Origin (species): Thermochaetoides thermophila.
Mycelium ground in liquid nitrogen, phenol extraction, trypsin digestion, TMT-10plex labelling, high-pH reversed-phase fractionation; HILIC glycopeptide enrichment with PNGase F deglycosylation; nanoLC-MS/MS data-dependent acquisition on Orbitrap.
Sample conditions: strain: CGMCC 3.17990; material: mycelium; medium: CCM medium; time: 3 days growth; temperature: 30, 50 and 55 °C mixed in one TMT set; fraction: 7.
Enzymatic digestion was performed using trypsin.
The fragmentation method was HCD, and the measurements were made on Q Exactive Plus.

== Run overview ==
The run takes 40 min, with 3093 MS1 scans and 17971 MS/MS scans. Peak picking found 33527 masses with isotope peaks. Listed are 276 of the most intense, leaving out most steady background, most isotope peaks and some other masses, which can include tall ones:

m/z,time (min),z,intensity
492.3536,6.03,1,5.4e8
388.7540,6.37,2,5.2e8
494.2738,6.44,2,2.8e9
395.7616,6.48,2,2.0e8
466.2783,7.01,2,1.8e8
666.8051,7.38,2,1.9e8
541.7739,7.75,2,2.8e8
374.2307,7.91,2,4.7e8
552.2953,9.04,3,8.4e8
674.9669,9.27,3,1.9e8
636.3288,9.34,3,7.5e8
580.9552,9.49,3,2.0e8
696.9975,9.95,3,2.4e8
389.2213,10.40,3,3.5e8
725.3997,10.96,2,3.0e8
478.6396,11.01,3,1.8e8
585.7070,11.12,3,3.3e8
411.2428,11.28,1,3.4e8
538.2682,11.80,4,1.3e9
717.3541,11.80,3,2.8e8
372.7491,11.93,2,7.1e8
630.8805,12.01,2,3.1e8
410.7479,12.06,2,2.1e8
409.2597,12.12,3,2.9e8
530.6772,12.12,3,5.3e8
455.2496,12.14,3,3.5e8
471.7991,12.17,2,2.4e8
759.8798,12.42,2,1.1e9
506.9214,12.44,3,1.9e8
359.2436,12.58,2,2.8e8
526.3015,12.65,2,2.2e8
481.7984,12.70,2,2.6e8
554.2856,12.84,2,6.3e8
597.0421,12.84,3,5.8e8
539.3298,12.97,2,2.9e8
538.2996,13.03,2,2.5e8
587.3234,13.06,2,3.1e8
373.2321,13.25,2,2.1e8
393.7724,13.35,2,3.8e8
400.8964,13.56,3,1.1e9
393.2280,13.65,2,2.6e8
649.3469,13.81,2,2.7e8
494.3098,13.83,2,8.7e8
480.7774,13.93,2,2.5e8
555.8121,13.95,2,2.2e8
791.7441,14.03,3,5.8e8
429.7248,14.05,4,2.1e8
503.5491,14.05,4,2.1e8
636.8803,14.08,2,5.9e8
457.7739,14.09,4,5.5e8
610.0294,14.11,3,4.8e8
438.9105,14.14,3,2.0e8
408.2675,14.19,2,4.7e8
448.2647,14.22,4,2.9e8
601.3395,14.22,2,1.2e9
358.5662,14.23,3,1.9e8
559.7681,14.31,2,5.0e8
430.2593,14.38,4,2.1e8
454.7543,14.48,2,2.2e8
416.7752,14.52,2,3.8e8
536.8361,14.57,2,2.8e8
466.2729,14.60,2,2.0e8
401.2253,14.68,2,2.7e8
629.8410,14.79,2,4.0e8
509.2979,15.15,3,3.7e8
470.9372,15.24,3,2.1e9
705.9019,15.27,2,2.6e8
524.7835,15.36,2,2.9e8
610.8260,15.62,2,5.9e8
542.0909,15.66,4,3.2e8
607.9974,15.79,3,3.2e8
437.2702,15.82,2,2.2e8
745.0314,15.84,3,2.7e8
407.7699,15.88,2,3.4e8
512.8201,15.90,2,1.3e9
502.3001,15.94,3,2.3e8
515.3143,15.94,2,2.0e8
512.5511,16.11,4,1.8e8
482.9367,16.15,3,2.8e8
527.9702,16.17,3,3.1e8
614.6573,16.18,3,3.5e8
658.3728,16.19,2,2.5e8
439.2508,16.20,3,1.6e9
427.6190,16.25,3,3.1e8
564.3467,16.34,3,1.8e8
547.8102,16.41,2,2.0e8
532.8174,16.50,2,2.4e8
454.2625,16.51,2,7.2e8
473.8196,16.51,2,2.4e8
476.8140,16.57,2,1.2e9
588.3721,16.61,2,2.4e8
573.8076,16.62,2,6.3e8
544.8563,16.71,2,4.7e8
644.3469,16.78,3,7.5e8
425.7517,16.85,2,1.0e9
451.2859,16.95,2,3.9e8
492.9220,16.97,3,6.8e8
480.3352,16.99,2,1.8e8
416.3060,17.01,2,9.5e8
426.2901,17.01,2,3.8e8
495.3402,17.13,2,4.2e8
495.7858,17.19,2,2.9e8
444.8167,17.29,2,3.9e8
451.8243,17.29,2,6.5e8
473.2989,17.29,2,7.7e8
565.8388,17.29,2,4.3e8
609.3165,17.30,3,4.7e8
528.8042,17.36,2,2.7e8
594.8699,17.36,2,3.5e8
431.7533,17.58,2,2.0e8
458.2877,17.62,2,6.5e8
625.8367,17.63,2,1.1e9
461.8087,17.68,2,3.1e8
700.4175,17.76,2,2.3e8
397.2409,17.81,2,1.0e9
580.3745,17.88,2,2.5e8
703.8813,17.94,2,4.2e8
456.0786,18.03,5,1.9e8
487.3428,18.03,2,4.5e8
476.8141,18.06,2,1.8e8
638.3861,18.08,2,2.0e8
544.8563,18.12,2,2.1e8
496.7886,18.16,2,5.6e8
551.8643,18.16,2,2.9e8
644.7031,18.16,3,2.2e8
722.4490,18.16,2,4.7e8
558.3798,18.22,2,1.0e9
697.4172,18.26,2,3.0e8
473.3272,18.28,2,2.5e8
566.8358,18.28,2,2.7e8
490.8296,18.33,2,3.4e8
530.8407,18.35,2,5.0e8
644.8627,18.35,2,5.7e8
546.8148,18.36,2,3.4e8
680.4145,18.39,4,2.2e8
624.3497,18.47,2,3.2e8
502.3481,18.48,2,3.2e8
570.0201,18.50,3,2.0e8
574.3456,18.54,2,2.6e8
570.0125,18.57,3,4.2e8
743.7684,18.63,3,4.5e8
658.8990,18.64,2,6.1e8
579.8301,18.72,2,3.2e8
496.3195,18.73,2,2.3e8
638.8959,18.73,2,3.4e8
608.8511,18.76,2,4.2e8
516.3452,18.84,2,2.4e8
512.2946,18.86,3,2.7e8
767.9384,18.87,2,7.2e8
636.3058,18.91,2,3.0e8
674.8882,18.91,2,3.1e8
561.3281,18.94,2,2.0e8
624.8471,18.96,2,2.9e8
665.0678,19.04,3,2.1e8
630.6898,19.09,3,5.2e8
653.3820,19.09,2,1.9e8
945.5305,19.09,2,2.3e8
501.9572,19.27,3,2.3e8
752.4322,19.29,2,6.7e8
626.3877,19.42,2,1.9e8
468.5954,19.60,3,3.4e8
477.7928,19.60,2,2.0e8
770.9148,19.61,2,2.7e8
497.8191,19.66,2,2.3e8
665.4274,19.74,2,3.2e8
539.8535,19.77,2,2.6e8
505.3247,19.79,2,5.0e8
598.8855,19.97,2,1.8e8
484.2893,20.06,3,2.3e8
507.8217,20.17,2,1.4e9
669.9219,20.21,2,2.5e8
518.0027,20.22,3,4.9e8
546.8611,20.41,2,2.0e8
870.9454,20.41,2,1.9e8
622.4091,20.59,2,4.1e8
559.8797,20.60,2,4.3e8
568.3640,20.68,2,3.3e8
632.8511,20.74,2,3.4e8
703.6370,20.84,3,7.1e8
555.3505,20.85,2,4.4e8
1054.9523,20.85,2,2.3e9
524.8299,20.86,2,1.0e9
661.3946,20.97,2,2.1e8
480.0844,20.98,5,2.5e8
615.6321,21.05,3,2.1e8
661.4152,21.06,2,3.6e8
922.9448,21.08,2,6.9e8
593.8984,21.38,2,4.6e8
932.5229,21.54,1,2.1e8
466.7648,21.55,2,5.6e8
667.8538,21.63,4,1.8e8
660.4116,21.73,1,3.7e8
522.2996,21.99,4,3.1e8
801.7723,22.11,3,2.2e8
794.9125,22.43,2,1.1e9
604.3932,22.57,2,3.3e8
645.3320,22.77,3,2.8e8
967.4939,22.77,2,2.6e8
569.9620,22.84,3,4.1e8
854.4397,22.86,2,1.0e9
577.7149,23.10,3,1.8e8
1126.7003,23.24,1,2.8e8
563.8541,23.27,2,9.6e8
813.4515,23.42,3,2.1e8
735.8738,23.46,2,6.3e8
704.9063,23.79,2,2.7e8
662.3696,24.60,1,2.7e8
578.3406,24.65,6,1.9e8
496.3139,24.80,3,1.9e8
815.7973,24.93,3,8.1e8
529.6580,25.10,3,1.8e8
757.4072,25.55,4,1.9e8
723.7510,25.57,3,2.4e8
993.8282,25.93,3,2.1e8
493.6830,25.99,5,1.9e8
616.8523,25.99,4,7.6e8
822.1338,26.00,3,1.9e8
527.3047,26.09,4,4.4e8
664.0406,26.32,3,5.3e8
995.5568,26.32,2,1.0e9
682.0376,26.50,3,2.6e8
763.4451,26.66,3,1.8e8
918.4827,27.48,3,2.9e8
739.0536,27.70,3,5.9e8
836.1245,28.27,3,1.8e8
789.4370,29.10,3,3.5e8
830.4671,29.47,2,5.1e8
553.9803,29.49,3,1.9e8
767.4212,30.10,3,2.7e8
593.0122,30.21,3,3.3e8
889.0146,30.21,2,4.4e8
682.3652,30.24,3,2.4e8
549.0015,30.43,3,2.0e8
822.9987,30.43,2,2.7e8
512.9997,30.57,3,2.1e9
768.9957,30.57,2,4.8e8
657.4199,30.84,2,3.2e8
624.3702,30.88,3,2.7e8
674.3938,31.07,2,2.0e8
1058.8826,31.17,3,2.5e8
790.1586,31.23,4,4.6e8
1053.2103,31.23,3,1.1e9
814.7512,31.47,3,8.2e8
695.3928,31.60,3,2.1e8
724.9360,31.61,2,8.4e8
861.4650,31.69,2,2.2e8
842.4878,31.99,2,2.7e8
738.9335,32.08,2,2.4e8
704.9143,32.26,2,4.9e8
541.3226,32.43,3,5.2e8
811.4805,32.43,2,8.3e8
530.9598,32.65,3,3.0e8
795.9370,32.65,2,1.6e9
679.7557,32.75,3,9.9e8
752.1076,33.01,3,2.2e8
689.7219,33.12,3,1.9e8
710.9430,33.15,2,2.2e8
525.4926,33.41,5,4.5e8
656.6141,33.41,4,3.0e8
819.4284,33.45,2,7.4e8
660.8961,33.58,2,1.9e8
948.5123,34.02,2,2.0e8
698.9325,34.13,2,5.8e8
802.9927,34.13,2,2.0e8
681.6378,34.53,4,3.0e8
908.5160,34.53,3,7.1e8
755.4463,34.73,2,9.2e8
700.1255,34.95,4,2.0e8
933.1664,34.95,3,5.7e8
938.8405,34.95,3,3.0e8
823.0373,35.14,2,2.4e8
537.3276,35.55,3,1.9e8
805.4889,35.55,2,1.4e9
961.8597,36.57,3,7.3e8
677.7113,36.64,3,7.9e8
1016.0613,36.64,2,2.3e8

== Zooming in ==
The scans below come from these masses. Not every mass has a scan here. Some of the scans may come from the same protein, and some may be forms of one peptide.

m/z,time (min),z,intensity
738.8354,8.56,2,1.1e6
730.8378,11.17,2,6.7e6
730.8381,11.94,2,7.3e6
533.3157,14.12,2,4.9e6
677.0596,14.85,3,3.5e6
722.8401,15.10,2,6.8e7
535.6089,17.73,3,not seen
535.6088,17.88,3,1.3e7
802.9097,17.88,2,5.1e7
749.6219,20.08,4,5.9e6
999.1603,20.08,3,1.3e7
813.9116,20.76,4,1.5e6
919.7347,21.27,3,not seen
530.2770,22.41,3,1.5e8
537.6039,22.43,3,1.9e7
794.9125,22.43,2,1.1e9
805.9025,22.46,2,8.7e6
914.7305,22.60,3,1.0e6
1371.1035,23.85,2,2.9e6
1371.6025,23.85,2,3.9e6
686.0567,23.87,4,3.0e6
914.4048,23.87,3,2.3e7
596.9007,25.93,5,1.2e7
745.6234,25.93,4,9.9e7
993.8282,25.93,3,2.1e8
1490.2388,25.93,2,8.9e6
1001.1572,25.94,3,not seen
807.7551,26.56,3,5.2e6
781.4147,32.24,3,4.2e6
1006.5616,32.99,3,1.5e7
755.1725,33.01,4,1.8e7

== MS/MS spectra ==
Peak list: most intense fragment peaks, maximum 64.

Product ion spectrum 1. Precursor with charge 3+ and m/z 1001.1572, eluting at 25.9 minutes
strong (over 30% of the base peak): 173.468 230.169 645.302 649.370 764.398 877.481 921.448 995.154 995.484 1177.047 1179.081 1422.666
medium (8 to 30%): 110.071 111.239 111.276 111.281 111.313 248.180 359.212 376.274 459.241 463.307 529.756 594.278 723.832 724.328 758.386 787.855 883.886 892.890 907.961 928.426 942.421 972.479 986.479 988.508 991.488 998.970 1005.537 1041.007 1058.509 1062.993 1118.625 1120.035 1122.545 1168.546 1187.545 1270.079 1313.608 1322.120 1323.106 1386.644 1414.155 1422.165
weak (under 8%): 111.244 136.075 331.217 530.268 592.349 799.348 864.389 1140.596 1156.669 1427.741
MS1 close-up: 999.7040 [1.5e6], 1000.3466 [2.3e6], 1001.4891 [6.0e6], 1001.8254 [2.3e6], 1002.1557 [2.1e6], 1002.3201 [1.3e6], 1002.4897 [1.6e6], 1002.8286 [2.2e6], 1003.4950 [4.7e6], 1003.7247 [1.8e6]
Ion assignments: no ion series assigned
Possible sequences: unidentified

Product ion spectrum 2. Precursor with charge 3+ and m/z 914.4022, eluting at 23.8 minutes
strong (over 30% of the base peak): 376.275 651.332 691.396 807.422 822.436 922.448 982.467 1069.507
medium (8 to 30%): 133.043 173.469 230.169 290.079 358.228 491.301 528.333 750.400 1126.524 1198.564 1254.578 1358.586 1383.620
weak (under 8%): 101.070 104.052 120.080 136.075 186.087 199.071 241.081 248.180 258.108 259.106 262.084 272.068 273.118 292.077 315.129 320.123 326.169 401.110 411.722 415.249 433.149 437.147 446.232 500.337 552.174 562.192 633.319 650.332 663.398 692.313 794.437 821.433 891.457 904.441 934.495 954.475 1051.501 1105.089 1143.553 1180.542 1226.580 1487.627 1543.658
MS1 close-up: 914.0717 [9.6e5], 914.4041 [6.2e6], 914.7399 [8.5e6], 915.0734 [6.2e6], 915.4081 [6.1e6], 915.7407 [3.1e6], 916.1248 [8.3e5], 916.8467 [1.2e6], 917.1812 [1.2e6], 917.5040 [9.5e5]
Ion assignments:
y1+ +K[TMT6plex] 376.275
y2+ +D 491.301
y3+ +C[Carbamidomethyl] 651.332
y3++ 326.169
y4+ +V 750.400
y5+ +G 807.422
y6+ +D 922.448
y8+ +EF 1198.564
y9+ +C[Carbamidomethyl] 1358.586
y10+ +E 1487.627
b1+ +[TMT6plex]-Q 358.228
b2+ +G 415.249
b3+ +L 528.333
b4+ +Y 691.396
b5+ +M 822.436
b6+ +C[Carbamidomethyl] 982.467
b7+ +S 1069.507
b8+ +G 1126.524
b9+ +Q 1254.578
b10+ +E 1383.620
b11+ +C[Carbamidomethyl] 1543.658
y3-H2O+ 633.319
y6-H2O+ 904.441
y8-H2O+ 1180.542
a3+ 500.337
a4+ 663.398
a5+ 794.437
a6+ 954.475
a9+ 1226.580
internal GQ 186.087
internal QE 258.108
internal EC[Carbamidomethyl]-CO 262.084
internal EC[Carbamidomethyl]-H2O 272.068
internal SGQ 273.118
internal EC[Carbamidomethyl] 290.079
internal MC[Carbamidomethyl] 292.077
internal GQE 315.129
internal FDG 320.123
internal C[Carbamidomethyl]SGQ 433.149
internal C[Carbamidomethyl]EF 437.147
internal C[Carbamidomethyl]EFD 552.174
imm(Q) 101.070
imm(M) 104.052
imm(F) 120.080
imm(C(cam)) 133.043
imm(Y) 136.075
whole tag 230.169
Possible sequences:
#1 [TMT6plex]-QGLYMC[Carbamidomethyl]SGQEC[Carbamidomethyl]EFDGVC[Carbamidomethyl]DK[TMT6plex] (0.99)
Protein: Glucanase (CTHT_0045780, G0S9G3, Chaetomium thermophilum)

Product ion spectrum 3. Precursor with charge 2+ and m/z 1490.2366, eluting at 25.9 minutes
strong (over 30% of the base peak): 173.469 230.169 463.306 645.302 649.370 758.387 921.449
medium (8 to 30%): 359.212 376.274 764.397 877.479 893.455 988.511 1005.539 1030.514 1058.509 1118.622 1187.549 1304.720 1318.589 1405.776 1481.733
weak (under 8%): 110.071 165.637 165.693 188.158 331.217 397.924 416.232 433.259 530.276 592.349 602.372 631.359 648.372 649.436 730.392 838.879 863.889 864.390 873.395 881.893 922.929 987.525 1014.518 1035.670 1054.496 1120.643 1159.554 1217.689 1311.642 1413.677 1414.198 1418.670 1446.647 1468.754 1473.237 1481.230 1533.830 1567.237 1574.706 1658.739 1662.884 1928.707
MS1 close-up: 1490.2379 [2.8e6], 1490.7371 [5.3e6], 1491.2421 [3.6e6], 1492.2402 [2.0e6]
Ion assignments:
y1+ +K[TMT6plex] 376.274
y2+ +S 463.306
y3+ +E 592.349
y4+ +G 649.370
y5+ +D 764.397
y6+ +L 877.479
y7+ +Q 1005.539
y8+ +I 1118.622
y9+ +V 1217.689
y10+ +S 1304.720
y11+ +T 1405.776
y12+ +Q 1533.830
b1+ +[TMT6plex]-E 359.212
b2+ +G 416.232
b3+ +N 530.276
b4+ +D 645.302
b5+ +L 758.387
b6+ +Y 921.449
b7+ +H 1058.509
b8+ +E 1187.549
b9+ +M 1318.589
b10+ +Q 1446.647
b11+ +Q 1574.706
b13++ +TS 881.893
y4-H2O+ 631.359
y7-H2O+ 987.525
y7-NH3+ 988.511
b12-NH3+ 1658.739
a1+ 331.217
a5+ 730.392
a6+ 893.455
a7+ 1030.514
a8+ 1159.554
precursor-H2O++ 1481.230
precursor-NH3++ 1481.733
imm(H) 110.071
whole tag 230.169
Possible sequences:
#1 [TMT6plex]-EGNDLYHEMQQTSVIQLDGESK[TMT6plex] (0.99)
Protein: ATP synthase subunit beta (CTHT_0006240, G0RYC9, Chaetomium thermophilum)

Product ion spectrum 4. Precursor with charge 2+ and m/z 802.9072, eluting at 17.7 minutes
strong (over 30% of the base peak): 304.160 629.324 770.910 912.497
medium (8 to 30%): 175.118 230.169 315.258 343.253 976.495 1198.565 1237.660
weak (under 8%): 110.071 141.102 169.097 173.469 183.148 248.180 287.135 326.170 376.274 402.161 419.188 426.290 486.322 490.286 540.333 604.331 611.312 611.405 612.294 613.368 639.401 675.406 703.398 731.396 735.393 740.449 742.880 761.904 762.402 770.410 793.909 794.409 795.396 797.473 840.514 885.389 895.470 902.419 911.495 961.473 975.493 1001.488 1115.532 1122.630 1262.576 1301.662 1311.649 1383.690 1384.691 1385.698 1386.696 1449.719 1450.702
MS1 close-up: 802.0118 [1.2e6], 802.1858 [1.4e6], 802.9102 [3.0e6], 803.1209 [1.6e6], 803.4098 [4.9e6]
Ion assignments:
y1+ +R 175.118
y2+ +E 304.160
y3+ +D 419.188
y5+ +PI 629.324
y8+ +TGD 902.419
y9+ +V 1001.488
y10+ +N 1115.532
y11+ +M[Oxidation] 1262.576
b1+ +[TMT6plex]-I 343.253
b2+ +M[Oxidation] 490.286
b3+ +N 604.331
b4+ +V 703.398
b7+ +TGD 976.495
b10+ +PID 1301.662
y2-NH3+ 287.135
y3-NH3+ 402.161
y5-H2O+ 611.312
y5-NH3+ 612.294
y8-NH3+ 885.389
y11-CH4SO+ 1198.565
b2-CH4SO+ 426.290
b3-CH4SO+ 540.333
b4-CH4SO+ 639.401
b5-CH4SO+ 740.449
b6-CH4SO+ 797.473
b7-CH4SO+ 912.497
b9-CH4SO+ 1122.630
b10-CH4SO+ 1237.660
a1+ 315.258
a4+ 675.406
precursor-CH4SO++ 770.910
precursor-H2O++ 793.909
internal DPI 326.170
whole tag 230.169
precursor-H2O++ isotope 794.409
Possible sequences:
#1 [TMT6plex]-IM[Oxidation]NVTGDPIDER (0.99)
Protein: ATP synthase subunit beta (CTHT_0006240, G0RYC9, Chaetomium thermophilum)

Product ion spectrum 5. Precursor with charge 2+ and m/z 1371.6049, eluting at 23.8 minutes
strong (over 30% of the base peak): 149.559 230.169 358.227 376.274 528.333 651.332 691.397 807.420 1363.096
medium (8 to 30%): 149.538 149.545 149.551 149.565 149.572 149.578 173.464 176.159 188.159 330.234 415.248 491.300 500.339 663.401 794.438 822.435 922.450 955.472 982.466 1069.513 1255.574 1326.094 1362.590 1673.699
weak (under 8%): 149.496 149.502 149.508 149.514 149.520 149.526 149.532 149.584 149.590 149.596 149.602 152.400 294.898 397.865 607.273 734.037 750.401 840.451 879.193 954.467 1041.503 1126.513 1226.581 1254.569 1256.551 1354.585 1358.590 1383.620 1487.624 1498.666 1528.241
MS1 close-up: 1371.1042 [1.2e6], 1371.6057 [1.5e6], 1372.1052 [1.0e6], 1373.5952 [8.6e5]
Ion assignments:
y1+ +K[TMT6plex] 376.274
y2+ +D 491.300
y3+ +C[Carbamidomethyl] 651.332
y4+ +V 750.401
y5+ +G 807.420
y6+ +D 922.450
y9+ +C[Carbamidomethyl]EF 1358.590
y10+ +E 1487.624
b1+ +[TMT6plex]-Q 358.227
b2+ +G 415.248
b3+ +L 528.333
b4+ +Y 691.397
b5+ +M 822.435
b6+ +C[Carbamidomethyl] 982.466
b8+ +SG 1126.513
b9+ +Q 1254.569
b10+ +E 1383.620
a1+ 330.234
a3+ 500.339
a4+ 663.401
a5+ 794.438
a6+ 954.467
a9+ 1226.581
precursor-NH3++ 1362.590
whole tag 230.169
a6+ isotope 955.472
b9+ isotope 1255.574
precursor-NH3++ isotope 1363.096
Possible sequences:
#1 [TMT6plex]-QGLYMC[Carbamidomethyl]SGQEC[Carbamidomethyl]EFDGVC[Carbamidomethyl]DK[TMT6plex] at M+1 (0.99)
Protein: Glucanase (CTHT_0045780, G0S9G3, Chaetomium thermophilum)

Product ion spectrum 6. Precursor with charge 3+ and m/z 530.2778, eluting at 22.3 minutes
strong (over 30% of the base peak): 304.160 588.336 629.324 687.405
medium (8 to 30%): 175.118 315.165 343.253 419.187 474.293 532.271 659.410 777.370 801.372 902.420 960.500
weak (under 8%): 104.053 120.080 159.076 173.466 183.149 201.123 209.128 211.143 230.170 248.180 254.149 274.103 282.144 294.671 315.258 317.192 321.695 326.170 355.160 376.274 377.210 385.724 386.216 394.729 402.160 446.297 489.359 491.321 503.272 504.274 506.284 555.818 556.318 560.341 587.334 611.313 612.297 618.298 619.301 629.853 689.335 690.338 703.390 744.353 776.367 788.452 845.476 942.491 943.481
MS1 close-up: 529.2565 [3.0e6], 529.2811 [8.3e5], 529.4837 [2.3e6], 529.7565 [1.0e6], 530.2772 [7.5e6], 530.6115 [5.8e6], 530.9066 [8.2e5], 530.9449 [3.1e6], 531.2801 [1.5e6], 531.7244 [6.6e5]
Against scan 4, this peptide measures about 15.99 Da lighter. Recurring here: scan 4's b1+, y1+, y2+, y3+, y5+ and y8+. Moved by the same mass: that scan's b2+ to 474.293, b3+ to 588.336, b4+ to 687.405, b7+ to 960.500.
Ion assignments:
y1+ +R 175.118
y2+ +E 304.160
y3+ +D 419.187
y4+ +I 532.271
y5+ +P 629.324
y5++ 315.165
y6+ +D 744.353
y7+ +G 801.372
y8+ +T 902.420
b1+ +[TMT6plex]-I 343.253
b2+ +M 474.293
b3+ +N 588.336
b4+ +V 687.405
b5+ +T 788.452
b6+ +G 845.476
b7+ +D 960.500
y3-NH3+ 402.160
y5-H2O+ 611.313
y5-NH3+ 612.297
b7-H2O+ 942.491
b7-NH3+ 943.481
a1+ 315.258
a2+ 446.297
a3+ 560.341
a4+ 659.410
internal TG 159.076
internal PI-CO 183.149
internal VT 201.123
internal PI 211.143
internal TGD 274.103
internal DPI 326.170
imm(M) 104.053
whole tag 230.170
Possible sequences:
#1 [TMT6plex]-IMNVTGDPIDER (0.99)
Protein: ATP synthase subunit beta (CTHT_0006240, G0RYC9, Chaetomium thermophilum)

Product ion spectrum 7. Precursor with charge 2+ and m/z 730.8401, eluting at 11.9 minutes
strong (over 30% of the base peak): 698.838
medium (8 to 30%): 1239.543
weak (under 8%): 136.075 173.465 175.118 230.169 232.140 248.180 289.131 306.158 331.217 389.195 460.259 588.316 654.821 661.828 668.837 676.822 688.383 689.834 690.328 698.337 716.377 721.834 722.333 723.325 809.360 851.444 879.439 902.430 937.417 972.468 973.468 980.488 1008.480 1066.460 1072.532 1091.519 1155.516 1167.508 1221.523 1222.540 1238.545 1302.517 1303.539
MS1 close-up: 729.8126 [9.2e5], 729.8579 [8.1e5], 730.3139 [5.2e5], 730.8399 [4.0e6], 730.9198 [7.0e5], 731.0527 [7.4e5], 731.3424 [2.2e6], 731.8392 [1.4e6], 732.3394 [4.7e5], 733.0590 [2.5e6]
Ion assignments:
y1+ +R 175.118
y2+ +M 306.158
b1+ +[TMT6plex]-T 331.217
b2+ +E 460.259
b3+ +Q 588.316
b4+ +Q 716.377
b5+ +Y 879.439
b6+ +E 1008.480
b7+ +M[Oxidation] 1155.516
y2-NH3+ 289.131
y3-CH4SO+ 389.195
y6-CH4SO+ 809.360
y7-CH4SO+ 937.417
y8-CH4SO+ 1066.460
b7-CH4SO+ 1091.519
a4+ 688.383
a5+ 851.444
a6+ 980.488
precursor-CH4SO++ 698.838
precursor-H2O++ 721.834
imm(Y) 136.075
whole tag 230.169
precursor-H2O++ isotope 722.333
Possible sequences:
#1 [TMT6plex]-TEQQYEM[Oxidation]MR (0.99)
Protein: Glucanase (CTHT_0045780, G0S9G3, Chaetomium thermophilum)

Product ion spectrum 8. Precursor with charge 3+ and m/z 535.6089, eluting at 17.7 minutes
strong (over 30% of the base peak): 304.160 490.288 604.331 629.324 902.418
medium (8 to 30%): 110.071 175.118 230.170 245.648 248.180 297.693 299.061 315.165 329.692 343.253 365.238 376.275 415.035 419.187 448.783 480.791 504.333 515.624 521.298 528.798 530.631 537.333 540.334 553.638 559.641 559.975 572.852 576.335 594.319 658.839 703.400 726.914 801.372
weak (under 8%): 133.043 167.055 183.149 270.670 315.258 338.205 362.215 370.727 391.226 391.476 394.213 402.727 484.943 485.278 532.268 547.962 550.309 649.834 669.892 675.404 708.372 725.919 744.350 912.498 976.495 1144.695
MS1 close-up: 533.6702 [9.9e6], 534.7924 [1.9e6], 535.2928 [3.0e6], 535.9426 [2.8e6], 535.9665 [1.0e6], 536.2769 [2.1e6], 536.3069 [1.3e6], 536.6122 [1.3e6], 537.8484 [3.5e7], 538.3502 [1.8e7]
The same neutral mass as scan 4, at another charge and at about the same time. Recurring here: scan 4's b3+, b4+, b7+, y1+, y2+, y3+, y5+ and y8+.
Ion assignments:
y1+ +R 175.118
y2+ +E 304.160
y3+ +D 419.187
y4+ +I 532.268
y5+ +P 629.324
y5++ 315.165
y6+ +D 744.350
y7+ +G 801.372
y8+ +T 902.418
b1+ +[TMT6plex]-I 343.253
b2+ +M[Oxidation] 490.288
b3+ +N 604.331
b4+ +V 703.400
b7+ +TGD 976.495
b3-CH4SO+ 540.334
b7-CH4SO+ 912.498
a1+ 315.258
a3+ 576.335
a4+ 675.404
whole tag 230.170
Possible sequences:
#1 [TMT6plex]-IM[Oxidation]NVTGDPIDER (0.99)
Protein: ATP synthase subunit beta (CTHT_0006240, G0RYC9, Chaetomium thermophilum)

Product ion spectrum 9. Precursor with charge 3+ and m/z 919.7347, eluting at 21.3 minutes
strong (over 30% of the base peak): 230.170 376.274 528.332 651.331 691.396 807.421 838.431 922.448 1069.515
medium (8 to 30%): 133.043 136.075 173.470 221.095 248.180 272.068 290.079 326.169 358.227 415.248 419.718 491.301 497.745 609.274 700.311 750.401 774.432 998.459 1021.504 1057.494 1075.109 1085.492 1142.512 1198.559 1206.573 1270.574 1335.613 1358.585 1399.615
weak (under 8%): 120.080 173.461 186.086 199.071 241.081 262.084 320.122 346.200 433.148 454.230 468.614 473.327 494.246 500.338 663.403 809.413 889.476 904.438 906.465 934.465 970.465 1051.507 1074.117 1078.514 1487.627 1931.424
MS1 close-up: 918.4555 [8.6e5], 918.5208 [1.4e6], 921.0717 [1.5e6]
Compared with scan 2, the neutral mass is about 16.00 Da heavier. Recurring here: scan 2's y3+, y3++, y4+, y5+, y6+, y8+, y9+ and y10+. Moved by the same mass: that scan's b5+ to 838.431, b6+ to 998.459, b7+ to 1085.492, b8+ to 1142.512, b9+ to 1270.574.
Ion assignments:
y1+ +K[TMT6plex] 376.274
y2+ +D 491.301
y3+ +C[Carbamidomethyl] 651.331
y3++ 326.169
y4+ +V 750.401
y5+ +G 807.421
y6+ +D 922.448
y7+ +F 1069.515
y8+ +E 1198.559
y9+ +C[Carbamidomethyl] 1358.585
y10+ +E 1487.627
b1+ +[TMT6plex]-Q 358.227
b2+ +G 415.248
b3+ +L 528.332
b4+ +Y 691.396
b5+ +M[Oxidation] 838.431
b6+ +C[Carbamidomethyl] 998.459
b7+ +S 1085.492
b8+ +G 1142.512
b9+ +Q 1270.574
b10+ +E 1399.615
y6-H2O+ 904.438
y7-H2O+ 1051.507
b5-CH4SO+ 774.432
b6-CH4SO+ 934.465
b8-CH4SO+ 1078.514
b9-CH4SO+ 1206.573
b10-CH4SO+ 1335.613
a3+ 500.338
a4+ 663.403
a6+ 970.465
a7+ 1057.494
internal GQ 186.086
internal EC[Carbamidomethyl]-CO 262.084
internal EC[Carbamidomethyl]-H2O 272.068
internal EC[Carbamidomethyl] 290.079
internal FDG 320.122
internal C[Carbamidomethyl]SGQ 433.148
imm(F) 120.080
imm(C(cam)) 133.043
imm(Y) 136.075
whole tag 230.170
Possible sequences:
#1 [TMT6plex]-QGLYM[Oxidation]C[Carbamidomethyl]SGQEC[Carbamidomethyl]EFDGVC[Carbamidomethyl]DK[TMT6plex] (0.99)
Protein: Glucanase (CTHT_0045780, G0S9G3, Chaetomium thermophilum)

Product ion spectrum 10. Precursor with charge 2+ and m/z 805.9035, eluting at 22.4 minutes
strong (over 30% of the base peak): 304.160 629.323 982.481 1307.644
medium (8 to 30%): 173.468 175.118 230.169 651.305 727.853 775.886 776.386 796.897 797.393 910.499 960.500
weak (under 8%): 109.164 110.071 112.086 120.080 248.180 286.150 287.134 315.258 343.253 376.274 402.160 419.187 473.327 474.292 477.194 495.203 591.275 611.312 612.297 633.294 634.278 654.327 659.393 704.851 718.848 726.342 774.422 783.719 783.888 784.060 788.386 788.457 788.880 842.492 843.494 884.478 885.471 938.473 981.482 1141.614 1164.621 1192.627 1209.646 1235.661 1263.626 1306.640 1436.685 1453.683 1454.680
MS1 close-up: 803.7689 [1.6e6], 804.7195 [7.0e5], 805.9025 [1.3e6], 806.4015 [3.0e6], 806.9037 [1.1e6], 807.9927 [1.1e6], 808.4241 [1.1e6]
Compared with scan 6, this peptide measures about 21.98 Da heavier. Recurring here: that scan's b1+, b2+, b5+, y1+, y2+, y3+ and y5+. Shifted by that mass: scan 6's b7+ to 982.481.
Ion assignments:
y1+ +R 175.118
y2+ +E 304.160
y3+ +D 419.187
y5+ +PI 629.323
b1+ +[TMT6plex]-I 343.253
b2+ +M 474.292
b5+ +NVT 788.457
b7+ +GD[Cation:Na] 982.481
b9+ +PI 1192.627
b10+ +D 1307.644
b11+ +E 1436.685
y2-H2O+ 286.150
y2-NH3+ 287.134
y3-NH3+ 402.160
y5-H2O+ 611.312
y5-NH3+ 612.297
a1+ 315.258
a9+ 1164.621
precursor-H2O++ 796.897
precursor-NH3++ 797.393
imm(R-NH3) 112.086
whole tag 230.169
Possible sequences:
#1 [TMT6plex]-IMNVTGDPIDER with a sodium ion in place of a proton (+21.982 Da); the site is not settled (0.90)
Protein: ATP synthase subunit beta (CTHT_0006240, G0RYC9, Chaetomium thermophilum)

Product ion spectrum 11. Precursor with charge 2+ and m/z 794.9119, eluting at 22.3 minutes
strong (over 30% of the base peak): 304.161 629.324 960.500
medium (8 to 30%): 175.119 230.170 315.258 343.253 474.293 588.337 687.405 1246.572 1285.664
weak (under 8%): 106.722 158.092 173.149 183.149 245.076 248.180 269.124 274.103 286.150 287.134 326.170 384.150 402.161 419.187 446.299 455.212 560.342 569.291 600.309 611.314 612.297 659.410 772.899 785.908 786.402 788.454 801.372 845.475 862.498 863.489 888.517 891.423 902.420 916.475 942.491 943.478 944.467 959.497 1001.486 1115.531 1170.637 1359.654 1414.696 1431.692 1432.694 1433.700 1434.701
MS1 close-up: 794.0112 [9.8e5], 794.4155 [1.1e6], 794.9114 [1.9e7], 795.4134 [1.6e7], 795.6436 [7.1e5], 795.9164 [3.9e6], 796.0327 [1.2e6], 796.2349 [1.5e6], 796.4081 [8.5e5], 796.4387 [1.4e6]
The same neutral mass as scan 6, in a different charge state and at about the same time. Shared peaks include scan 6's b6+, b7+, y1+, y2+, y3+, y5+, y7+ and y8+.
Ion assignments:
y1+ +R 175.119
y2+ +E 304.161
y3+ +D 419.187
y5+ +PI 629.324
y7+ +GD 801.372
y8+ +T 902.420
y9+ +V 1001.486
y10+ +N 1115.531
y11+ +M 1246.572
b1+ +[TMT6plex]-I 343.253
b2+ +M 474.293
b3+ +N 588.337
b4+ +V 687.405
b5+ +T 788.454
b6+ +G 845.475
b7+ +D 960.500
b9+ +PI 1170.637
b10+ +D 1285.664
b11+ +E 1414.696
y1-NH3+ 158.092
y2-H2O+ 286.150
y2-NH3+ 287.134
y3-NH3+ 402.161
y5-H2O+ 611.314
y5-NH3+ 612.297
b7-H2O+ 942.491
b7-NH3+ 943.478
a1+ 315.258
a2+ 446.299
a3+ 560.342
a4+ 659.410
precursor-H2O++ 785.908
precursor-NH3++ 786.402
internal DE 245.076
internal TGD 274.103
internal DPI 326.170
internal PIDE 455.212
whole tag 230.170
Possible sequences:
#1 [TMT6plex]-IMNVTGDPIDER (0.99)
Protein: ATP synthase subunit beta (CTHT_0006240, G0RYC9, Chaetomium thermophilum)

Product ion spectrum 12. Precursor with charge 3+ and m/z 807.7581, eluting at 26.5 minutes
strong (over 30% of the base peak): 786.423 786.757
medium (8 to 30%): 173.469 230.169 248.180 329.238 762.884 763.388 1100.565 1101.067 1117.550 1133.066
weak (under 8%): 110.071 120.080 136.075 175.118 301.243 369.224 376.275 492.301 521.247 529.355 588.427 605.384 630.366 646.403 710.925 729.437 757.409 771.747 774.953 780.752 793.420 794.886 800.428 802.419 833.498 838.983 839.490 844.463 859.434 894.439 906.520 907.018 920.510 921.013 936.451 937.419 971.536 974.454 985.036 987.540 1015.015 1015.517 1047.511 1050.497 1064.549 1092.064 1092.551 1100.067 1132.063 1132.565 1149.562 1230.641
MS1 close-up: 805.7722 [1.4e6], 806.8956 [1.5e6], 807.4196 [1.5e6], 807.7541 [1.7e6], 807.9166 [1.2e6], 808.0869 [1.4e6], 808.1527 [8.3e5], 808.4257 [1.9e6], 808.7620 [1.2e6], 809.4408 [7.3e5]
Ion assignments:
y1+ +R 175.118
y10++ 794.886
b1+ +[TMT6plex]-V 329.238
b2+ +Y 492.301
b3+ +L 605.384
b5+ +LD 833.498
b7++ +K[TMT6plex]T 646.403
b8++ +E 710.925
b9++ +Q 774.953
b10++ +Q 838.983
b11++ +Y 920.510
b12++ +E 985.036
y7-CH4SO+ 937.419
y10-CH4SO++ 762.884
a1+ 301.243
precursor-CH4SO+++ 786.423
imm(Y) 136.075
whole tag 230.169
y10-CH4SO++ isotope 763.388
precursor-CH4SO+++ isotope 786.757
b10++ isotope 839.490
b11++ isotope 921.013
Possible sequences:
#1 [TMT6plex]-VYLLDK[TMT6plex]TEQQYEM[Oxidation]MR (0.50)
#2 [TMT6plex]-VYLLDK[TMT6plex]TEQQYEMM[Oxidation]R (0.40)
Localization is not certain.
Protein: Glucanase (CTHT_0045780, G0S9G3, Chaetomium thermophilum)

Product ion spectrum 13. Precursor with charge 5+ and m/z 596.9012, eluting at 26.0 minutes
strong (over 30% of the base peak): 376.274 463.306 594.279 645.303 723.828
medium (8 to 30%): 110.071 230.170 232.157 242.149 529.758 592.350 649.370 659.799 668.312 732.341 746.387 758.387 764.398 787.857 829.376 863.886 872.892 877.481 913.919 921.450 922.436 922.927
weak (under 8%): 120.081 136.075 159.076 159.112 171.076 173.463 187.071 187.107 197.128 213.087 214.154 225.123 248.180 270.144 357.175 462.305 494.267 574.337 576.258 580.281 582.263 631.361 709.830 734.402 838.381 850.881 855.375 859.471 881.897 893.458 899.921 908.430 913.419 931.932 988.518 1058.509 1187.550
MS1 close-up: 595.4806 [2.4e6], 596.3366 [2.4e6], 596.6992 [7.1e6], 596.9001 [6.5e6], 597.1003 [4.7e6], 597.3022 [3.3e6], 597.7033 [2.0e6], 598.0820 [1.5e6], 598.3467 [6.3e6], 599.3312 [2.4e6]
Ion assignments:
y1+ +K[TMT6plex] 376.274
y2+ +S 463.306
y2++ 232.157
y3+ +E 592.350
y4+ +G 649.370
y5+ +D 764.398
y6+ +L 877.481
b4+ 645.303
b5+ +L 758.387
b6+ +Y 921.450
b7+ +H 1058.509
b7++ 529.758
b8+ +E 1187.550
b8++ 594.279
b9++ +M 659.799
b10++ +Q 723.828
b11++ +Q 787.857
b12++ +T 838.381
b13++ +S 881.897
y3-H2O+ 574.337
y4-H2O+ 631.361
y5-H2O+ 746.387
y6-H2O+ 859.471
y7-NH3+ 988.518
y7-H2O++ 494.267
b12-H2O++ 829.376
b13-H2O++ 872.892
b14-NH3++ 922.927
a6+ 893.458
internal GE-CO 159.076
internal SV-CO 159.112
internal GE 187.071
internal SV 187.107
internal IQ-CO 214.154
internal IQ 242.149
internal QLD 357.175
imm(H) 110.071
imm(Y) 136.075
whole tag 230.170
Possible sequences:
#1 [TMT6plex]-EGNDLYHEMQQTSVIQLDGESK[TMT6plex] at M+1 (0.99)
Protein: ATP synthase subunit beta (CTHT_0006240, G0RYC9, Chaetomium thermophilum)

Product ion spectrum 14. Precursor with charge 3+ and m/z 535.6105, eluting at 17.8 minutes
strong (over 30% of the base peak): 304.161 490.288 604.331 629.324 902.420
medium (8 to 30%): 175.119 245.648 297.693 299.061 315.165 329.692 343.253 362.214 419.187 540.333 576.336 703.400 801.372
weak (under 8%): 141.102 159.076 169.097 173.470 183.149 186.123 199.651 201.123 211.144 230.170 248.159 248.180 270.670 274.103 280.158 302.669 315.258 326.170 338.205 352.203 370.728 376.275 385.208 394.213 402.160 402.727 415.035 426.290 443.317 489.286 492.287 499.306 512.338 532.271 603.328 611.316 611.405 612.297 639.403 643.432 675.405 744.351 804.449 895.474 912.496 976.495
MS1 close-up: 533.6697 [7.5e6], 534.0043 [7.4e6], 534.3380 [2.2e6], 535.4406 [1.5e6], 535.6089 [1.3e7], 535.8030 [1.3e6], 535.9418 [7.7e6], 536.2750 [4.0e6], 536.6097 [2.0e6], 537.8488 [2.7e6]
Same precursor as scan 8 and at about the same time. The peaks in common include that scan's y2+, y3+, y4+, y5+, y5++, y6+, y7+ and y8+.
Ion assignments:
y1+ +R 175.119
y2+ +E 304.161
y3+ +D 419.187
y4+ +I 532.271
y5+ +P 629.324
y5++ 315.165
y6+ +D 744.351
y7+ +G 801.372
y8+ +T 902.420
b1+ +[TMT6plex]-I 343.253
b2+ +M[Oxidation] 490.288
b3+ +N 604.331
b4+ +V 703.400
b5+ +T 804.449
b7+ +GD 976.495
y3-NH3+ 402.160
y5-H2O+ 611.316
y5-NH3+ 612.297
b2-CH4SO+ 426.290
b3-CH4SO+ 540.333
b4-CH4SO+ 639.403
b7-CH4SO+ 912.496
a1+ 315.258
a3+ 576.336
a4+ 675.405
internal TG 159.076
internal PI-CO 183.149
internal VT 201.123
internal PI 211.144
internal TGD 274.103
internal DPI 326.170
whole tag 230.170
Possible sequences:
#1 [TMT6plex]-IM[Oxidation]NVTGDPIDER (0.99)
Protein: ATP synthase subunit beta (CTHT_0006240, G0RYC9, Chaetomium thermophilum)

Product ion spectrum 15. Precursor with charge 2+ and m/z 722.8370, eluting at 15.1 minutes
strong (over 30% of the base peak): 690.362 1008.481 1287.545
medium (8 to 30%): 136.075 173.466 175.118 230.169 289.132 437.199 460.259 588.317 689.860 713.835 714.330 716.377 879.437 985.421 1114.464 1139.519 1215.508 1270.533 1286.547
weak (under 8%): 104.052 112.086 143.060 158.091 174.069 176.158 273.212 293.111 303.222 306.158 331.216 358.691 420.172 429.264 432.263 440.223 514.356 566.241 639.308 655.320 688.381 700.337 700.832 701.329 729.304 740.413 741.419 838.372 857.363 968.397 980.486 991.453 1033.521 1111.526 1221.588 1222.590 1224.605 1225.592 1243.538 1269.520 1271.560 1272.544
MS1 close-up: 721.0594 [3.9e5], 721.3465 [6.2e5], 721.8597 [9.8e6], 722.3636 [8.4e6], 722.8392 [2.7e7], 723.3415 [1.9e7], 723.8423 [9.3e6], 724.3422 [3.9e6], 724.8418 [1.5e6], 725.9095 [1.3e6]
Relative to scan 7, this peptide measures about 16.01 Da lighter. The peaks in common include that scan's b1+, b2+, b3+, b4+, b5+, b6+, y1+ and y2+. Moved by the same mass: that scan's b7+ to 1139.519.
Ion assignments:
y1+ +R 175.118
y2+ +M 306.158
y3+ +M 437.199
y4+ +E 566.241
y5+ +Y 729.304
y6+ +Q 857.363
y7+ +Q 985.421
y8+ +E 1114.464
b1+ +[TMT6plex]-T 331.216
b2+ +E 460.259
b3+ +Q 588.317
b4+ +Q 716.377
b5+ +Y 879.437
b6+ +E 1008.481
b7+ +M 1139.519
y1-NH3+ 158.091
y2-NH3+ 289.132
y3-NH3+ 420.172
y7-NH3+ 968.397
b6-NH3+ 991.453
a1+ 303.222
a2+ 432.263
a4+ 688.381
a6+ 980.486
a7+ 1111.526
precursor-H2O++ 713.835
precursor-NH3++ 714.330
internal YE 293.111
imm(M) 104.052
imm(R-NH3) 112.086
imm(Y) 136.075
whole tag 230.169
Possible sequences:
#1 [TMT6plex]-TEQQYEMMR (0.99)
Protein: Glucanase (CTHT_0045780, G0S9G3, Chaetomium thermophilum)

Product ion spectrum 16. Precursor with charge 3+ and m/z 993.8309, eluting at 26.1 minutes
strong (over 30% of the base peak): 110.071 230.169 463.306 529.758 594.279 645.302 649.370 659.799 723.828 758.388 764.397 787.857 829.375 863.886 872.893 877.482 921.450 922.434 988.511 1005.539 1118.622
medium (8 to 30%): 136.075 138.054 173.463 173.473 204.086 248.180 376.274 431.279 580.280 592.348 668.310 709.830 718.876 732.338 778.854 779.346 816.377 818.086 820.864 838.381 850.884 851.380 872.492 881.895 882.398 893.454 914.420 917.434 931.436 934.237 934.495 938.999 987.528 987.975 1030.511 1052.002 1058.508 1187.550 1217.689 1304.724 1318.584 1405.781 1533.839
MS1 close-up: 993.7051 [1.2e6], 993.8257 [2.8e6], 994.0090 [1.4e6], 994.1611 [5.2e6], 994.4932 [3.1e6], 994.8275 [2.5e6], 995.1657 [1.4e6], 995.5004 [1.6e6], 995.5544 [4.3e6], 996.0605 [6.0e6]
Same neutral mass as scan 3, at another charge and at about the same time. Recurring here: that scan's y5+, y6+, y7+, y8+, y9+, y10+, y11+ and y12+.
Ion assignments:
y1+ +K[TMT6plex] 376.274
y2+ +S 463.306
y3+ +E 592.348
y4+ +G 649.370
y5+ +D 764.397
y6+ +L 877.482
y7+ +Q 1005.539
y8+ +I 1118.622
y9+ +V 1217.689
y10+ +S 1304.724
y11+ +T 1405.781
y12+ +Q 1533.839
b4+ 645.302
b5+ +L 758.388
b6+ +Y 921.450
b7+ +H 1058.508
b7++ 529.758
b8+ +E 1187.550
b8++ 594.279
b9+ +M 1318.584
b9++ 659.799
b10++ +Q 723.828
b11++ +Q 787.857
b12++ +T 838.381
b13++ +S 881.895
b14++ +V 931.436
b15++ +I 987.975
b16++ +Q 1052.002
y7-H2O+ 987.528
y7-NH3+ 988.511
b11-H2O++ 778.854
b11-NH3++ 779.346
b12-H2O++ 829.375
b13-H2O++ 872.893
b14-H2O++ 922.434
a6+ 893.454
a7+ 1030.511
imm(H) 110.071
imm(Y) 136.075
whole tag 230.169
b13++ isotope 882.398
Possible sequences:
#1 [TMT6plex]-EGNDLYHEMQQTSVIQLDGESK[TMT6plex] (0.99)
Protein: ATP synthase subunit beta (CTHT_0006240, G0RYC9, Chaetomium thermophilum)

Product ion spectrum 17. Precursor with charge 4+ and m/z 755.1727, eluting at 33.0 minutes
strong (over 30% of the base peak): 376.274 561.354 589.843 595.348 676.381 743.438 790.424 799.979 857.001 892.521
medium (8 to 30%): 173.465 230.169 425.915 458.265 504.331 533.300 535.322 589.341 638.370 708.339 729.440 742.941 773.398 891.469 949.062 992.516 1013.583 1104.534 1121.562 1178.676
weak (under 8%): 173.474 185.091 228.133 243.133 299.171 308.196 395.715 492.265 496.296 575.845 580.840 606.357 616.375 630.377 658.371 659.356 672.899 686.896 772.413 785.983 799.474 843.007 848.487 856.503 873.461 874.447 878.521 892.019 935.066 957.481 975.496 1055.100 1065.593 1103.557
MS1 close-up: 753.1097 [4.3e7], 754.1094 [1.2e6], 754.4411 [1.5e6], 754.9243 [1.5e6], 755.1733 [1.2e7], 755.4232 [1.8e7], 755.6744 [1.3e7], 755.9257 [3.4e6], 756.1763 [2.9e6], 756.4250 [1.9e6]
Ion assignments:
y1+ +K[TMT6plex] 376.274
y2+ +Q 504.331
y3+ +G 561.354
y4+ +N[Deamidated] 676.381
y5+ +N 790.424
y5++ 395.715
y6+ +T 891.469
y7+ +T 992.516
y8+ +E 1121.562
b2+ +[TMT6plex]-FD 492.265
b4+ +TD 708.339
b5+ +K[TMT6plex] 1065.593
b5++ 533.300
b6+ +L 1178.676
b6++ 589.843
b7++ +P 638.370
b8++ +P 686.896
b9++ +I 743.438
b10++ +L 799.979
b11++ +N 857.001
b12++ +A 892.521
b13++ +L 949.062
b14++ +E 1013.583
y4-H2O+ 658.371
y4-NH3+ 659.356
y5-NH3+ 773.398
y6-H2O+ 873.461
y6-NH3+ 874.447
y7-NH3+ 975.496
y8-H2O+ 1103.557
y8-NH3+ 1104.534
b6-H2O++ 580.840
b11-NH3++ 848.487
b15-H2O++ 1055.100
internal LN 228.133
internal LE 243.133
internal LNA 299.171
internal LPP 308.196
internal PPILN 535.322
internal PPILNA 606.357
whole tag 230.169
Possible sequences:
#1 [TMT6plex]-FDTDK[TMT6plex]LPPILNALETTNN[Deamidated]GQK[TMT6plex] (0.99)
Protein: ATP synthase subunit beta (CTHT_0006240, G0RYC9, Chaetomium thermophilum)

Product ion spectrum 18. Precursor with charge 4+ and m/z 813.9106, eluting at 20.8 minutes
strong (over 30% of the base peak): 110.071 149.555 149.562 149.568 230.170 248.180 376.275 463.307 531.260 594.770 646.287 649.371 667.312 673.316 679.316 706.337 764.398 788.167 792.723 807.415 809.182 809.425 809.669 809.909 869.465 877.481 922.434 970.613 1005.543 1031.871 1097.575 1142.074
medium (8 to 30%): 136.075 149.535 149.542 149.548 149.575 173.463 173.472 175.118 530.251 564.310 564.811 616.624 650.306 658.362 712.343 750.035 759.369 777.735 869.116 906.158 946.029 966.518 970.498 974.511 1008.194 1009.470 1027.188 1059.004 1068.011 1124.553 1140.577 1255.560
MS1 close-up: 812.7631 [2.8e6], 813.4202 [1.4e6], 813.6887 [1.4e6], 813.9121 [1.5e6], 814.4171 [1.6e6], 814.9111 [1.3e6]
Relative to scan 16, the neutral mass is about 273.14 Da heavier. Shared peaks include scan 16's y1+, y2+, y4+, y5+, y6+ and y7+. Shifted by that mass, divided by the ion's charge: that scan's b14++ to 1068.011 (b16++ here), b15++ to 1124.553 (b17++ here).
Ion assignments:
y1+ +K[TMT6plex] 376.275
y2+ +S 463.307
y4+ +GE 649.371
y5+ +D 764.398
y6+ +L 877.481
y7+ +Q 1005.543
b11+++ 531.260
b13+++ +QQ 616.624
b14+++ +T 650.306
b15+++ +S 679.316
b16++ +V 1068.011
b16+++ 712.343
b17++ +I 1124.553
b17+++ 750.035
b18+++ +Q 792.723
b15-H2O++ 1009.470
b16-H2O++ 1059.004
precursor-NH3++++ 809.669
imm(H) 110.071
imm(Y) 136.075
whole tag 230.170
Possible sequences:
#1 [TMT6plex]-TREGNDLYHEM[Oxidation]QQTSVIQLDGESK[TMT6plex] (0.90)
Protein: ATP synthase subunit beta (CTHT_0006240, G0RYC9, Chaetomium thermophilum)

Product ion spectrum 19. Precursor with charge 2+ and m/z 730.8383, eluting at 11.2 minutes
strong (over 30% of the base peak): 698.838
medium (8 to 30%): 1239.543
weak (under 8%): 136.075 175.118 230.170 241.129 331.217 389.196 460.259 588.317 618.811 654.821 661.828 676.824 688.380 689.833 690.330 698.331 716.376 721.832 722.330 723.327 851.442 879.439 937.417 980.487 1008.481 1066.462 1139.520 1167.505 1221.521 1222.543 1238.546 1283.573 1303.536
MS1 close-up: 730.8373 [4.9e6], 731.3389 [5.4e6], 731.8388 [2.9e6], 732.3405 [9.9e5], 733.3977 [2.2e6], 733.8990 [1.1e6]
The same precursor as scan 7. A modification may sit on another residue here, which would move the fragments between the two sites. Recurring here: scan 7's b1+, b2+, b3+, b4+, b5+, b6+ and y1+.
Ion assignments:
y1+ +R 175.118
b1+ +[TMT6plex]-T 331.217
b2+ +E 460.259
b3+ +Q 588.317
b4+ +Q 716.376
b5+ +Y 879.439
b6+ +E 1008.481
b7+ +M 1139.520
y3-CH4SO+ 389.196
y7-CH4SO+ 937.417
y8-CH4SO+ 1066.462
a4+ 688.380
a5+ 851.442
a6+ 980.487
precursor-CH4SO++ 698.838
precursor-H2O++ 721.832
precursor-NH3++ 722.330
imm(Y) 136.075
whole tag 230.170
Possible sequences:
#1 [TMT6plex]-TEQQYEMM[Oxidation]R (0.95)
#2 [TMT6plex]-TEQQYEM[Oxidation]MR (0.05)
Localization is not certain.
Protein: Glucanase (CTHT_0045780, G0S9G3, Chaetomium thermophilum)

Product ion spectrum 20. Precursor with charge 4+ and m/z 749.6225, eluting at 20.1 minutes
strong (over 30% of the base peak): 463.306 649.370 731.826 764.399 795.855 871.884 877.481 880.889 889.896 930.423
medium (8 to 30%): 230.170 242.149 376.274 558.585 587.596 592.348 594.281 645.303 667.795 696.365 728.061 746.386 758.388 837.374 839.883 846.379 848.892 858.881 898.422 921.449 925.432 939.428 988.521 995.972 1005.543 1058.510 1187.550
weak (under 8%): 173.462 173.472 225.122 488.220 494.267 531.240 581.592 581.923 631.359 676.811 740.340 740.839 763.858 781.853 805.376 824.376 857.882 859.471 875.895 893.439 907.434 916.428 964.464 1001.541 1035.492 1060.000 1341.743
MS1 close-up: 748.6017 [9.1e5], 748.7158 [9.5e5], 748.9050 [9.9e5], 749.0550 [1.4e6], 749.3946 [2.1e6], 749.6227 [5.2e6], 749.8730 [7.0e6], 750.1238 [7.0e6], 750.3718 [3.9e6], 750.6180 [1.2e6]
Relative to scan 16, this peptide measures about 15.99 Da heavier. Recurring here: scan 16's b8++, y1+, y2+, y3+, y4+, y5+, y6+ and y7+. Moved by the same mass, divided by the ion's charge: scan 16's b9++ to 667.795, b10++ to 731.826, b11++ to 795.855, b12++ to 846.379, b13++ to 889.896.
Ion assignments:
y1+ +K[TMT6plex] 376.274
y2+ +S 463.306
y3+ +E 592.348
y4+ +G 649.370
y5+ +D 764.399
y6+ +L 877.481
y7+ +Q 1005.543
b4+ 645.303
b5+ +L 758.388
b6+ +Y 921.449
b7+ +H 1058.510
b8+ +E 1187.550
b8++ 594.281
b9++ +M[Oxidation] 667.795
b10++ +Q 731.826
b11++ +Q 795.855
b12++ +T 846.379
b13++ +S 889.896
b14++ +V 939.428
b15++ +I 995.972
b16++ +Q 1060.000
y4-H2O+ 631.359
y5-H2O+ 746.386
y6-H2O+ 859.471
y7-NH3+ 988.521
y7-H2O++ 494.267
b12-H2O++ 837.374
b13-H2O++ 880.889
b14-H2O++ 930.423
internal IQ 242.149
whole tag 230.170
Possible sequences:
#1 [TMT6plex]-EGNDLYHEM[Oxidation]QQTSVIQLDGESK[TMT6plex] (0.99)
Protein: ATP synthase subunit beta (CTHT_0006240, G0RYC9, Chaetomium thermophilum)

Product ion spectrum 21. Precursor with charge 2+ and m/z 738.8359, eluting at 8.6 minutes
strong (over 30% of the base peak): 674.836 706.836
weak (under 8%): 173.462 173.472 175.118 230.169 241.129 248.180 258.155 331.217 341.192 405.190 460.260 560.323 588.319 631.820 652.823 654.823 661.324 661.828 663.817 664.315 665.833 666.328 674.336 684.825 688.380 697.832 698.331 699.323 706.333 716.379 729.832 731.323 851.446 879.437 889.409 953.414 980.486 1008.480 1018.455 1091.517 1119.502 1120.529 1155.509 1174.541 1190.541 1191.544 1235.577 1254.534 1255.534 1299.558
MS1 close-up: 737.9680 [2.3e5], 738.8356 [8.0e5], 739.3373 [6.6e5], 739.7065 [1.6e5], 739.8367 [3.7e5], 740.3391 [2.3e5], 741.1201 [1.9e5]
Compared with scan 7, the neutral mass is about 15.99 Da heavier. The peaks in common include scan 7's b1+, b2+, b3+, b4+, b5+, b6+, b7+ and y1+.
Ion assignments:
y1+ +R 175.118
b1+ +[TMT6plex]-T 331.217
b2+ +E 460.260
b3+ +Q 588.319
b4+ +Q 716.379
b5+ +Y 879.437
b6+ +E 1008.480
b7+ +M[Oxidation] 1155.509
y2-CH4SO+ 258.155
y3-CH4SO+ 405.190
y7-CH4SO+ 953.414
b7-CH4SO+ 1091.517
a3+ 560.323
a4+ 688.380
a5+ 851.446
a6+ 980.486
precursor-CH4SO++ 706.836
precursor-H2O++ 729.832
whole tag 230.169
Possible sequences:
#1 [TMT6plex]-TEQQYEM[Oxidation]M[Oxidation]R (0.90)
Protein: Glucanase (CTHT_0045780, G0S9G3, Chaetomium thermophilum)

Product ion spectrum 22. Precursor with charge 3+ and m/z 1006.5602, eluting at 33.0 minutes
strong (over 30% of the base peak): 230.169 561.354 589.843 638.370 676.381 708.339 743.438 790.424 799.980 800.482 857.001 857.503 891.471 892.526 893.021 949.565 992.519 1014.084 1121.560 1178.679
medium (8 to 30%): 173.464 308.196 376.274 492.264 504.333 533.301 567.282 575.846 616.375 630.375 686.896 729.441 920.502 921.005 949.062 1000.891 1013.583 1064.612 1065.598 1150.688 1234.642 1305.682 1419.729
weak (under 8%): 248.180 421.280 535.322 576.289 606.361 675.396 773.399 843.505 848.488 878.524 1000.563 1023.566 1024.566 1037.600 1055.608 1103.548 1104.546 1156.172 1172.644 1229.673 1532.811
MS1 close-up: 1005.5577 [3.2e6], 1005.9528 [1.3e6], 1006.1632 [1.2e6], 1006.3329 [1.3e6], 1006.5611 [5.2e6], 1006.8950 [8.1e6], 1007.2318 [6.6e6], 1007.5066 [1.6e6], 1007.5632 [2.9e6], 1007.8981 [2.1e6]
Same neutral mass as scan 17, at another charge and at about the same time. Shared peaks include scan 17's y1+, y2+, y3+, y4+, y5+, y6+, y7+ and y8+.
Ion assignments:
y1+ +K[TMT6plex] 376.274
y2+ +Q 504.333
y3+ +G 561.354
y4+ +N[Deamidated] 676.381
y5+ +N 790.424
y6+ +T 891.471
y7+ +T 992.519
y8+ +E 1121.560
y9+ +L 1234.642
y10+ +A 1305.682
y11+ +N 1419.729
y12+ +L 1532.811
y15++ +PPI 920.502
b2+ +[TMT6plex]-FD 492.264
b4+ +TD 708.339
b5+ +K[TMT6plex] 1065.598
b5++ 533.301
b6+ +L 1178.679
b6++ 589.843
b7++ +P 638.370
b8++ +P 686.896
b9++ +I 743.438
b10++ +L 799.980
b11++ +N 857.001
b12++ +A 892.526
b13++ +L 949.062
b14++ +E 1013.583
y5-NH3+ 773.399
y8-H2O+ 1103.548
b11-NH3++ 848.488
a5+ 1037.600
a6+ 1150.688
precursor-H2O+++ 1000.563
precursor-NH3+++ 1000.891
internal LPP 308.196
internal LPPI 421.280
internal PPILN 535.322
internal PPILNA 606.361
whole tag 230.169
b10++ isotope 800.482
b11++ isotope 857.503
b12++ isotope 893.021
y15++ isotope 921.005
b13++ isotope 949.565
b14++ isotope 1014.084
y8-H2O+ isotope 1104.546
Possible sequences:
#1 [TMT6plex]-FDTDK[TMT6plex]LPPILNALETTNN[Deamidated]GQK[TMT6plex] (0.98)
Protein: ATP synthase subunit beta (CTHT_0006240, G0RYC9, Chaetomium thermophilum)

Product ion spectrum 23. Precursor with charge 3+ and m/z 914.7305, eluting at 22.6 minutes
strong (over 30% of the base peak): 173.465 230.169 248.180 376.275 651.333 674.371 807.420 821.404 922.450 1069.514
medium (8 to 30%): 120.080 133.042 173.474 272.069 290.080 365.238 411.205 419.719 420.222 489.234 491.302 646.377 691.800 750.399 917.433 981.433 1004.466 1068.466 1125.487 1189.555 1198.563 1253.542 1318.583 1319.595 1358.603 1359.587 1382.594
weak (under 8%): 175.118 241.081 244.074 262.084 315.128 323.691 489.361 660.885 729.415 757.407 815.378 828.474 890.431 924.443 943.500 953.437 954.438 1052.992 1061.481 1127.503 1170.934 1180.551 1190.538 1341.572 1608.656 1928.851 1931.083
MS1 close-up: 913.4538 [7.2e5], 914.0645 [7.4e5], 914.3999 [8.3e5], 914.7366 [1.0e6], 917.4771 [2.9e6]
Compared with scan 2, this peptide measures about 0.98 Da heavier. Recurring here: that scan's y1+, y2+, y3+, y4+, y5+, y6+, y8+ and y9+. Moved by the same mass: that scan's b8+ to 1127.503.
Ion assignments:
y1+ +K[TMT6plex] 376.275
y2+ +D 491.302
y3+ +C[Carbamidomethyl] 651.333
y4+ +V 750.399
y5+ +G 807.420
y6+ +D 922.450
y7+ +F 1069.514
y8+ +E 1198.563
y9+ +C[Carbamidomethyl] 1358.603
b8+ 1127.503
y8-H2O+ 1180.551
y9-NH3+ 1341.572
b4-H2O+ 674.371
internal EC[Carbamidomethyl]-CO 262.084
internal EC[Carbamidomethyl]-H2O 272.069
internal EC[Carbamidomethyl] 290.080
internal GQE 315.128
imm(F) 120.080
imm(C(cam)) 133.042
whole tag 230.169
Possible sequences:
#1 [TMT6plex]-Q[Deamidated]GLYMC[Carbamidomethyl]SGQEC[Carbamidomethyl]EFDGVC[Carbamidomethyl]DK[TMT6plex] (0.90)
Protein: Glucanase (CTHT_0045780, G0S9G3, Chaetomium thermophilum)

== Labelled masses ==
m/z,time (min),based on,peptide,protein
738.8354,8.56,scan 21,[TMT6plex]-TEQQYEM[Oxidation]M[Oxidation]R,Glucanase (G0S9G3)
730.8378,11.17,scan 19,[TMT6plex]-TEQQYEMM[Oxidation]R (site uncertain),Glucanase (G0S9G3)
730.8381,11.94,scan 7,[TMT6plex]-TEQQYEM[Oxidation]MR,Glucanase (G0S9G3)
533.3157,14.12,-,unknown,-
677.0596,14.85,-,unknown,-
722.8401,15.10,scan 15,[TMT6plex]-TEQQYEMMR,Glucanase (G0S9G3)
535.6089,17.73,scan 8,[TMT6plex]-IM[Oxidation]NVTGDPIDER,ATP synthase subunit beta (G0RYC9)
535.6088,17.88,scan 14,[TMT6plex]-IM[Oxidation]NVTGDPIDER,ATP synthase subunit beta (G0RYC9)
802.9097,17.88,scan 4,[TMT6plex]-IM[Oxidation]NVTGDPIDER,ATP synthase subunit beta (G0RYC9)
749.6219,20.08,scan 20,[TMT6plex]-EGNDLYHEM[Oxidation]QQTSVIQLDGESK[TMT6plex],ATP synthase subunit beta (G0RYC9)
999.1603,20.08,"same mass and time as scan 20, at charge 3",[TMT6plex]-EGNDLYHEM[Oxidation]QQTSVIQLDGESK[TMT6plex],ATP synthase subunit beta (G0RYC9)
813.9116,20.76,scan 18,[TMT6plex]-TREGNDLYHEM[Oxidation]QQTSVIQLDGESK[TMT6plex],ATP synthase subunit beta (G0RYC9)
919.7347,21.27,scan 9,[TMT6plex]-QGLYM[Oxidation]C[Carbamidomethyl]SGQEC[Carbamidomethyl]EFDGVC[Carbamidomethyl]DK[TMT6plex],Glucanase (G0S9G3)
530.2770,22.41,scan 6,[TMT6plex]-IMNVTGDPIDER,ATP synthase subunit beta (G0RYC9)
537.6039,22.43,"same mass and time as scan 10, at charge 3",[TMT6plex]-IMNVTGDPIDER with a sodium ion in place of a proton (+21.982 Da) (unlocalised),ATP synthase subunit beta (G0RYC9)
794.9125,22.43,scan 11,[TMT6plex]-IMNVTGDPIDER,ATP synthase subunit beta (G0RYC9)
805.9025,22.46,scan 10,[TMT6plex]-IMNVTGDPIDER with a sodium ion in place of a proton (+21.982 Da); the site is not settled,ATP synthase subunit beta (G0RYC9)
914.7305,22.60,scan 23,[TMT6plex]-Q[Deamidated]GLYMC[Carbamidomethyl]SGQEC[Carbamidomethyl]EFDGVC[Carbamidomethyl]DK[TMT6plex],Glucanase (G0S9G3)
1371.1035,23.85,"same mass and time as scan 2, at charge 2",[TMT6plex]-QGLYMC[Carbamidomethyl]SGQEC[Carbamidomethyl]EFDGVC[Carbamidomethyl]DK[TMT6plex],Glucanase (G0S9G3)
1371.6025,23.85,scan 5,[TMT6plex]-QGLYMC[Carbamidomethyl]SGQEC[Carbamidomethyl]EFDGVC[Carbamidomethyl]DK[TMT6plex] at M+1,Glucanase (G0S9G3)
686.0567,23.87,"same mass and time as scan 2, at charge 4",[TMT6plex]-QGLYMC[Carbamidomethyl]SGQEC[Carbamidomethyl]EFDGVC[Carbamidomethyl]DK[TMT6plex],Glucanase (G0S9G3)
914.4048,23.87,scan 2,[TMT6plex]-QGLYMC[Carbamidomethyl]SGQEC[Carbamidomethyl]EFDGVC[Carbamidomethyl]DK[TMT6plex],Glucanase (G0S9G3)
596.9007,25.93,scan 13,[TMT6plex]-EGNDLYHEMQQTSVIQLDGESK[TMT6plex] at M+1,ATP synthase subunit beta (G0RYC9)
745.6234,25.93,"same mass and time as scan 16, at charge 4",[TMT6plex]-EGNDLYHEMQQTSVIQLDGESK[TMT6plex],ATP synthase subunit beta (G0RYC9)
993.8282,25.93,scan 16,[TMT6plex]-EGNDLYHEMQQTSVIQLDGESK[TMT6plex],ATP synthase subunit beta (G0RYC9)
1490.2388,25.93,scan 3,[TMT6plex]-EGNDLYHEMQQTSVIQLDGESK[TMT6plex],ATP synthase subunit beta (G0RYC9)
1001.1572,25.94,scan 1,unknown,-
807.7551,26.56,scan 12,[TMT6plex]-VYLLDK[TMT6plex]TEQQYEM[Oxidation]MR (site uncertain),Glucanase (G0S9G3)
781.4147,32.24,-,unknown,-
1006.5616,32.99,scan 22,[TMT6plex]-FDTDK[TMT6plex]LPPILNALETTNN[Deamidated]GQK[TMT6plex],ATP synthase subunit beta (G0RYC9)
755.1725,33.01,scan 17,[TMT6plex]-FDTDK[TMT6plex]LPPILNALETTNN[Deamidated]GQK[TMT6plex],ATP synthase subunit beta (G0RYC9)

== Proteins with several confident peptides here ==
- Scans 2, 5, 7, 9, 12, 15, 19, 21 and 23: 3 peptides of Glucanase (CTHT_0045780, G0S9G3, Chaetomium thermophilum). These scans cover residues 123-137 and 232-250 of its 425 residues.
- Scans 3, 4, 6, 8, 10, 11, 13, 14, 16, 17, 18, 20 and 22: 4 peptides of ATP synthase subunit beta (CTHT_0006240, G0RYC9, Chaetomium thermophilum). These scans cover residues 67-87, 137-148 and 233-256 of its 524 residues.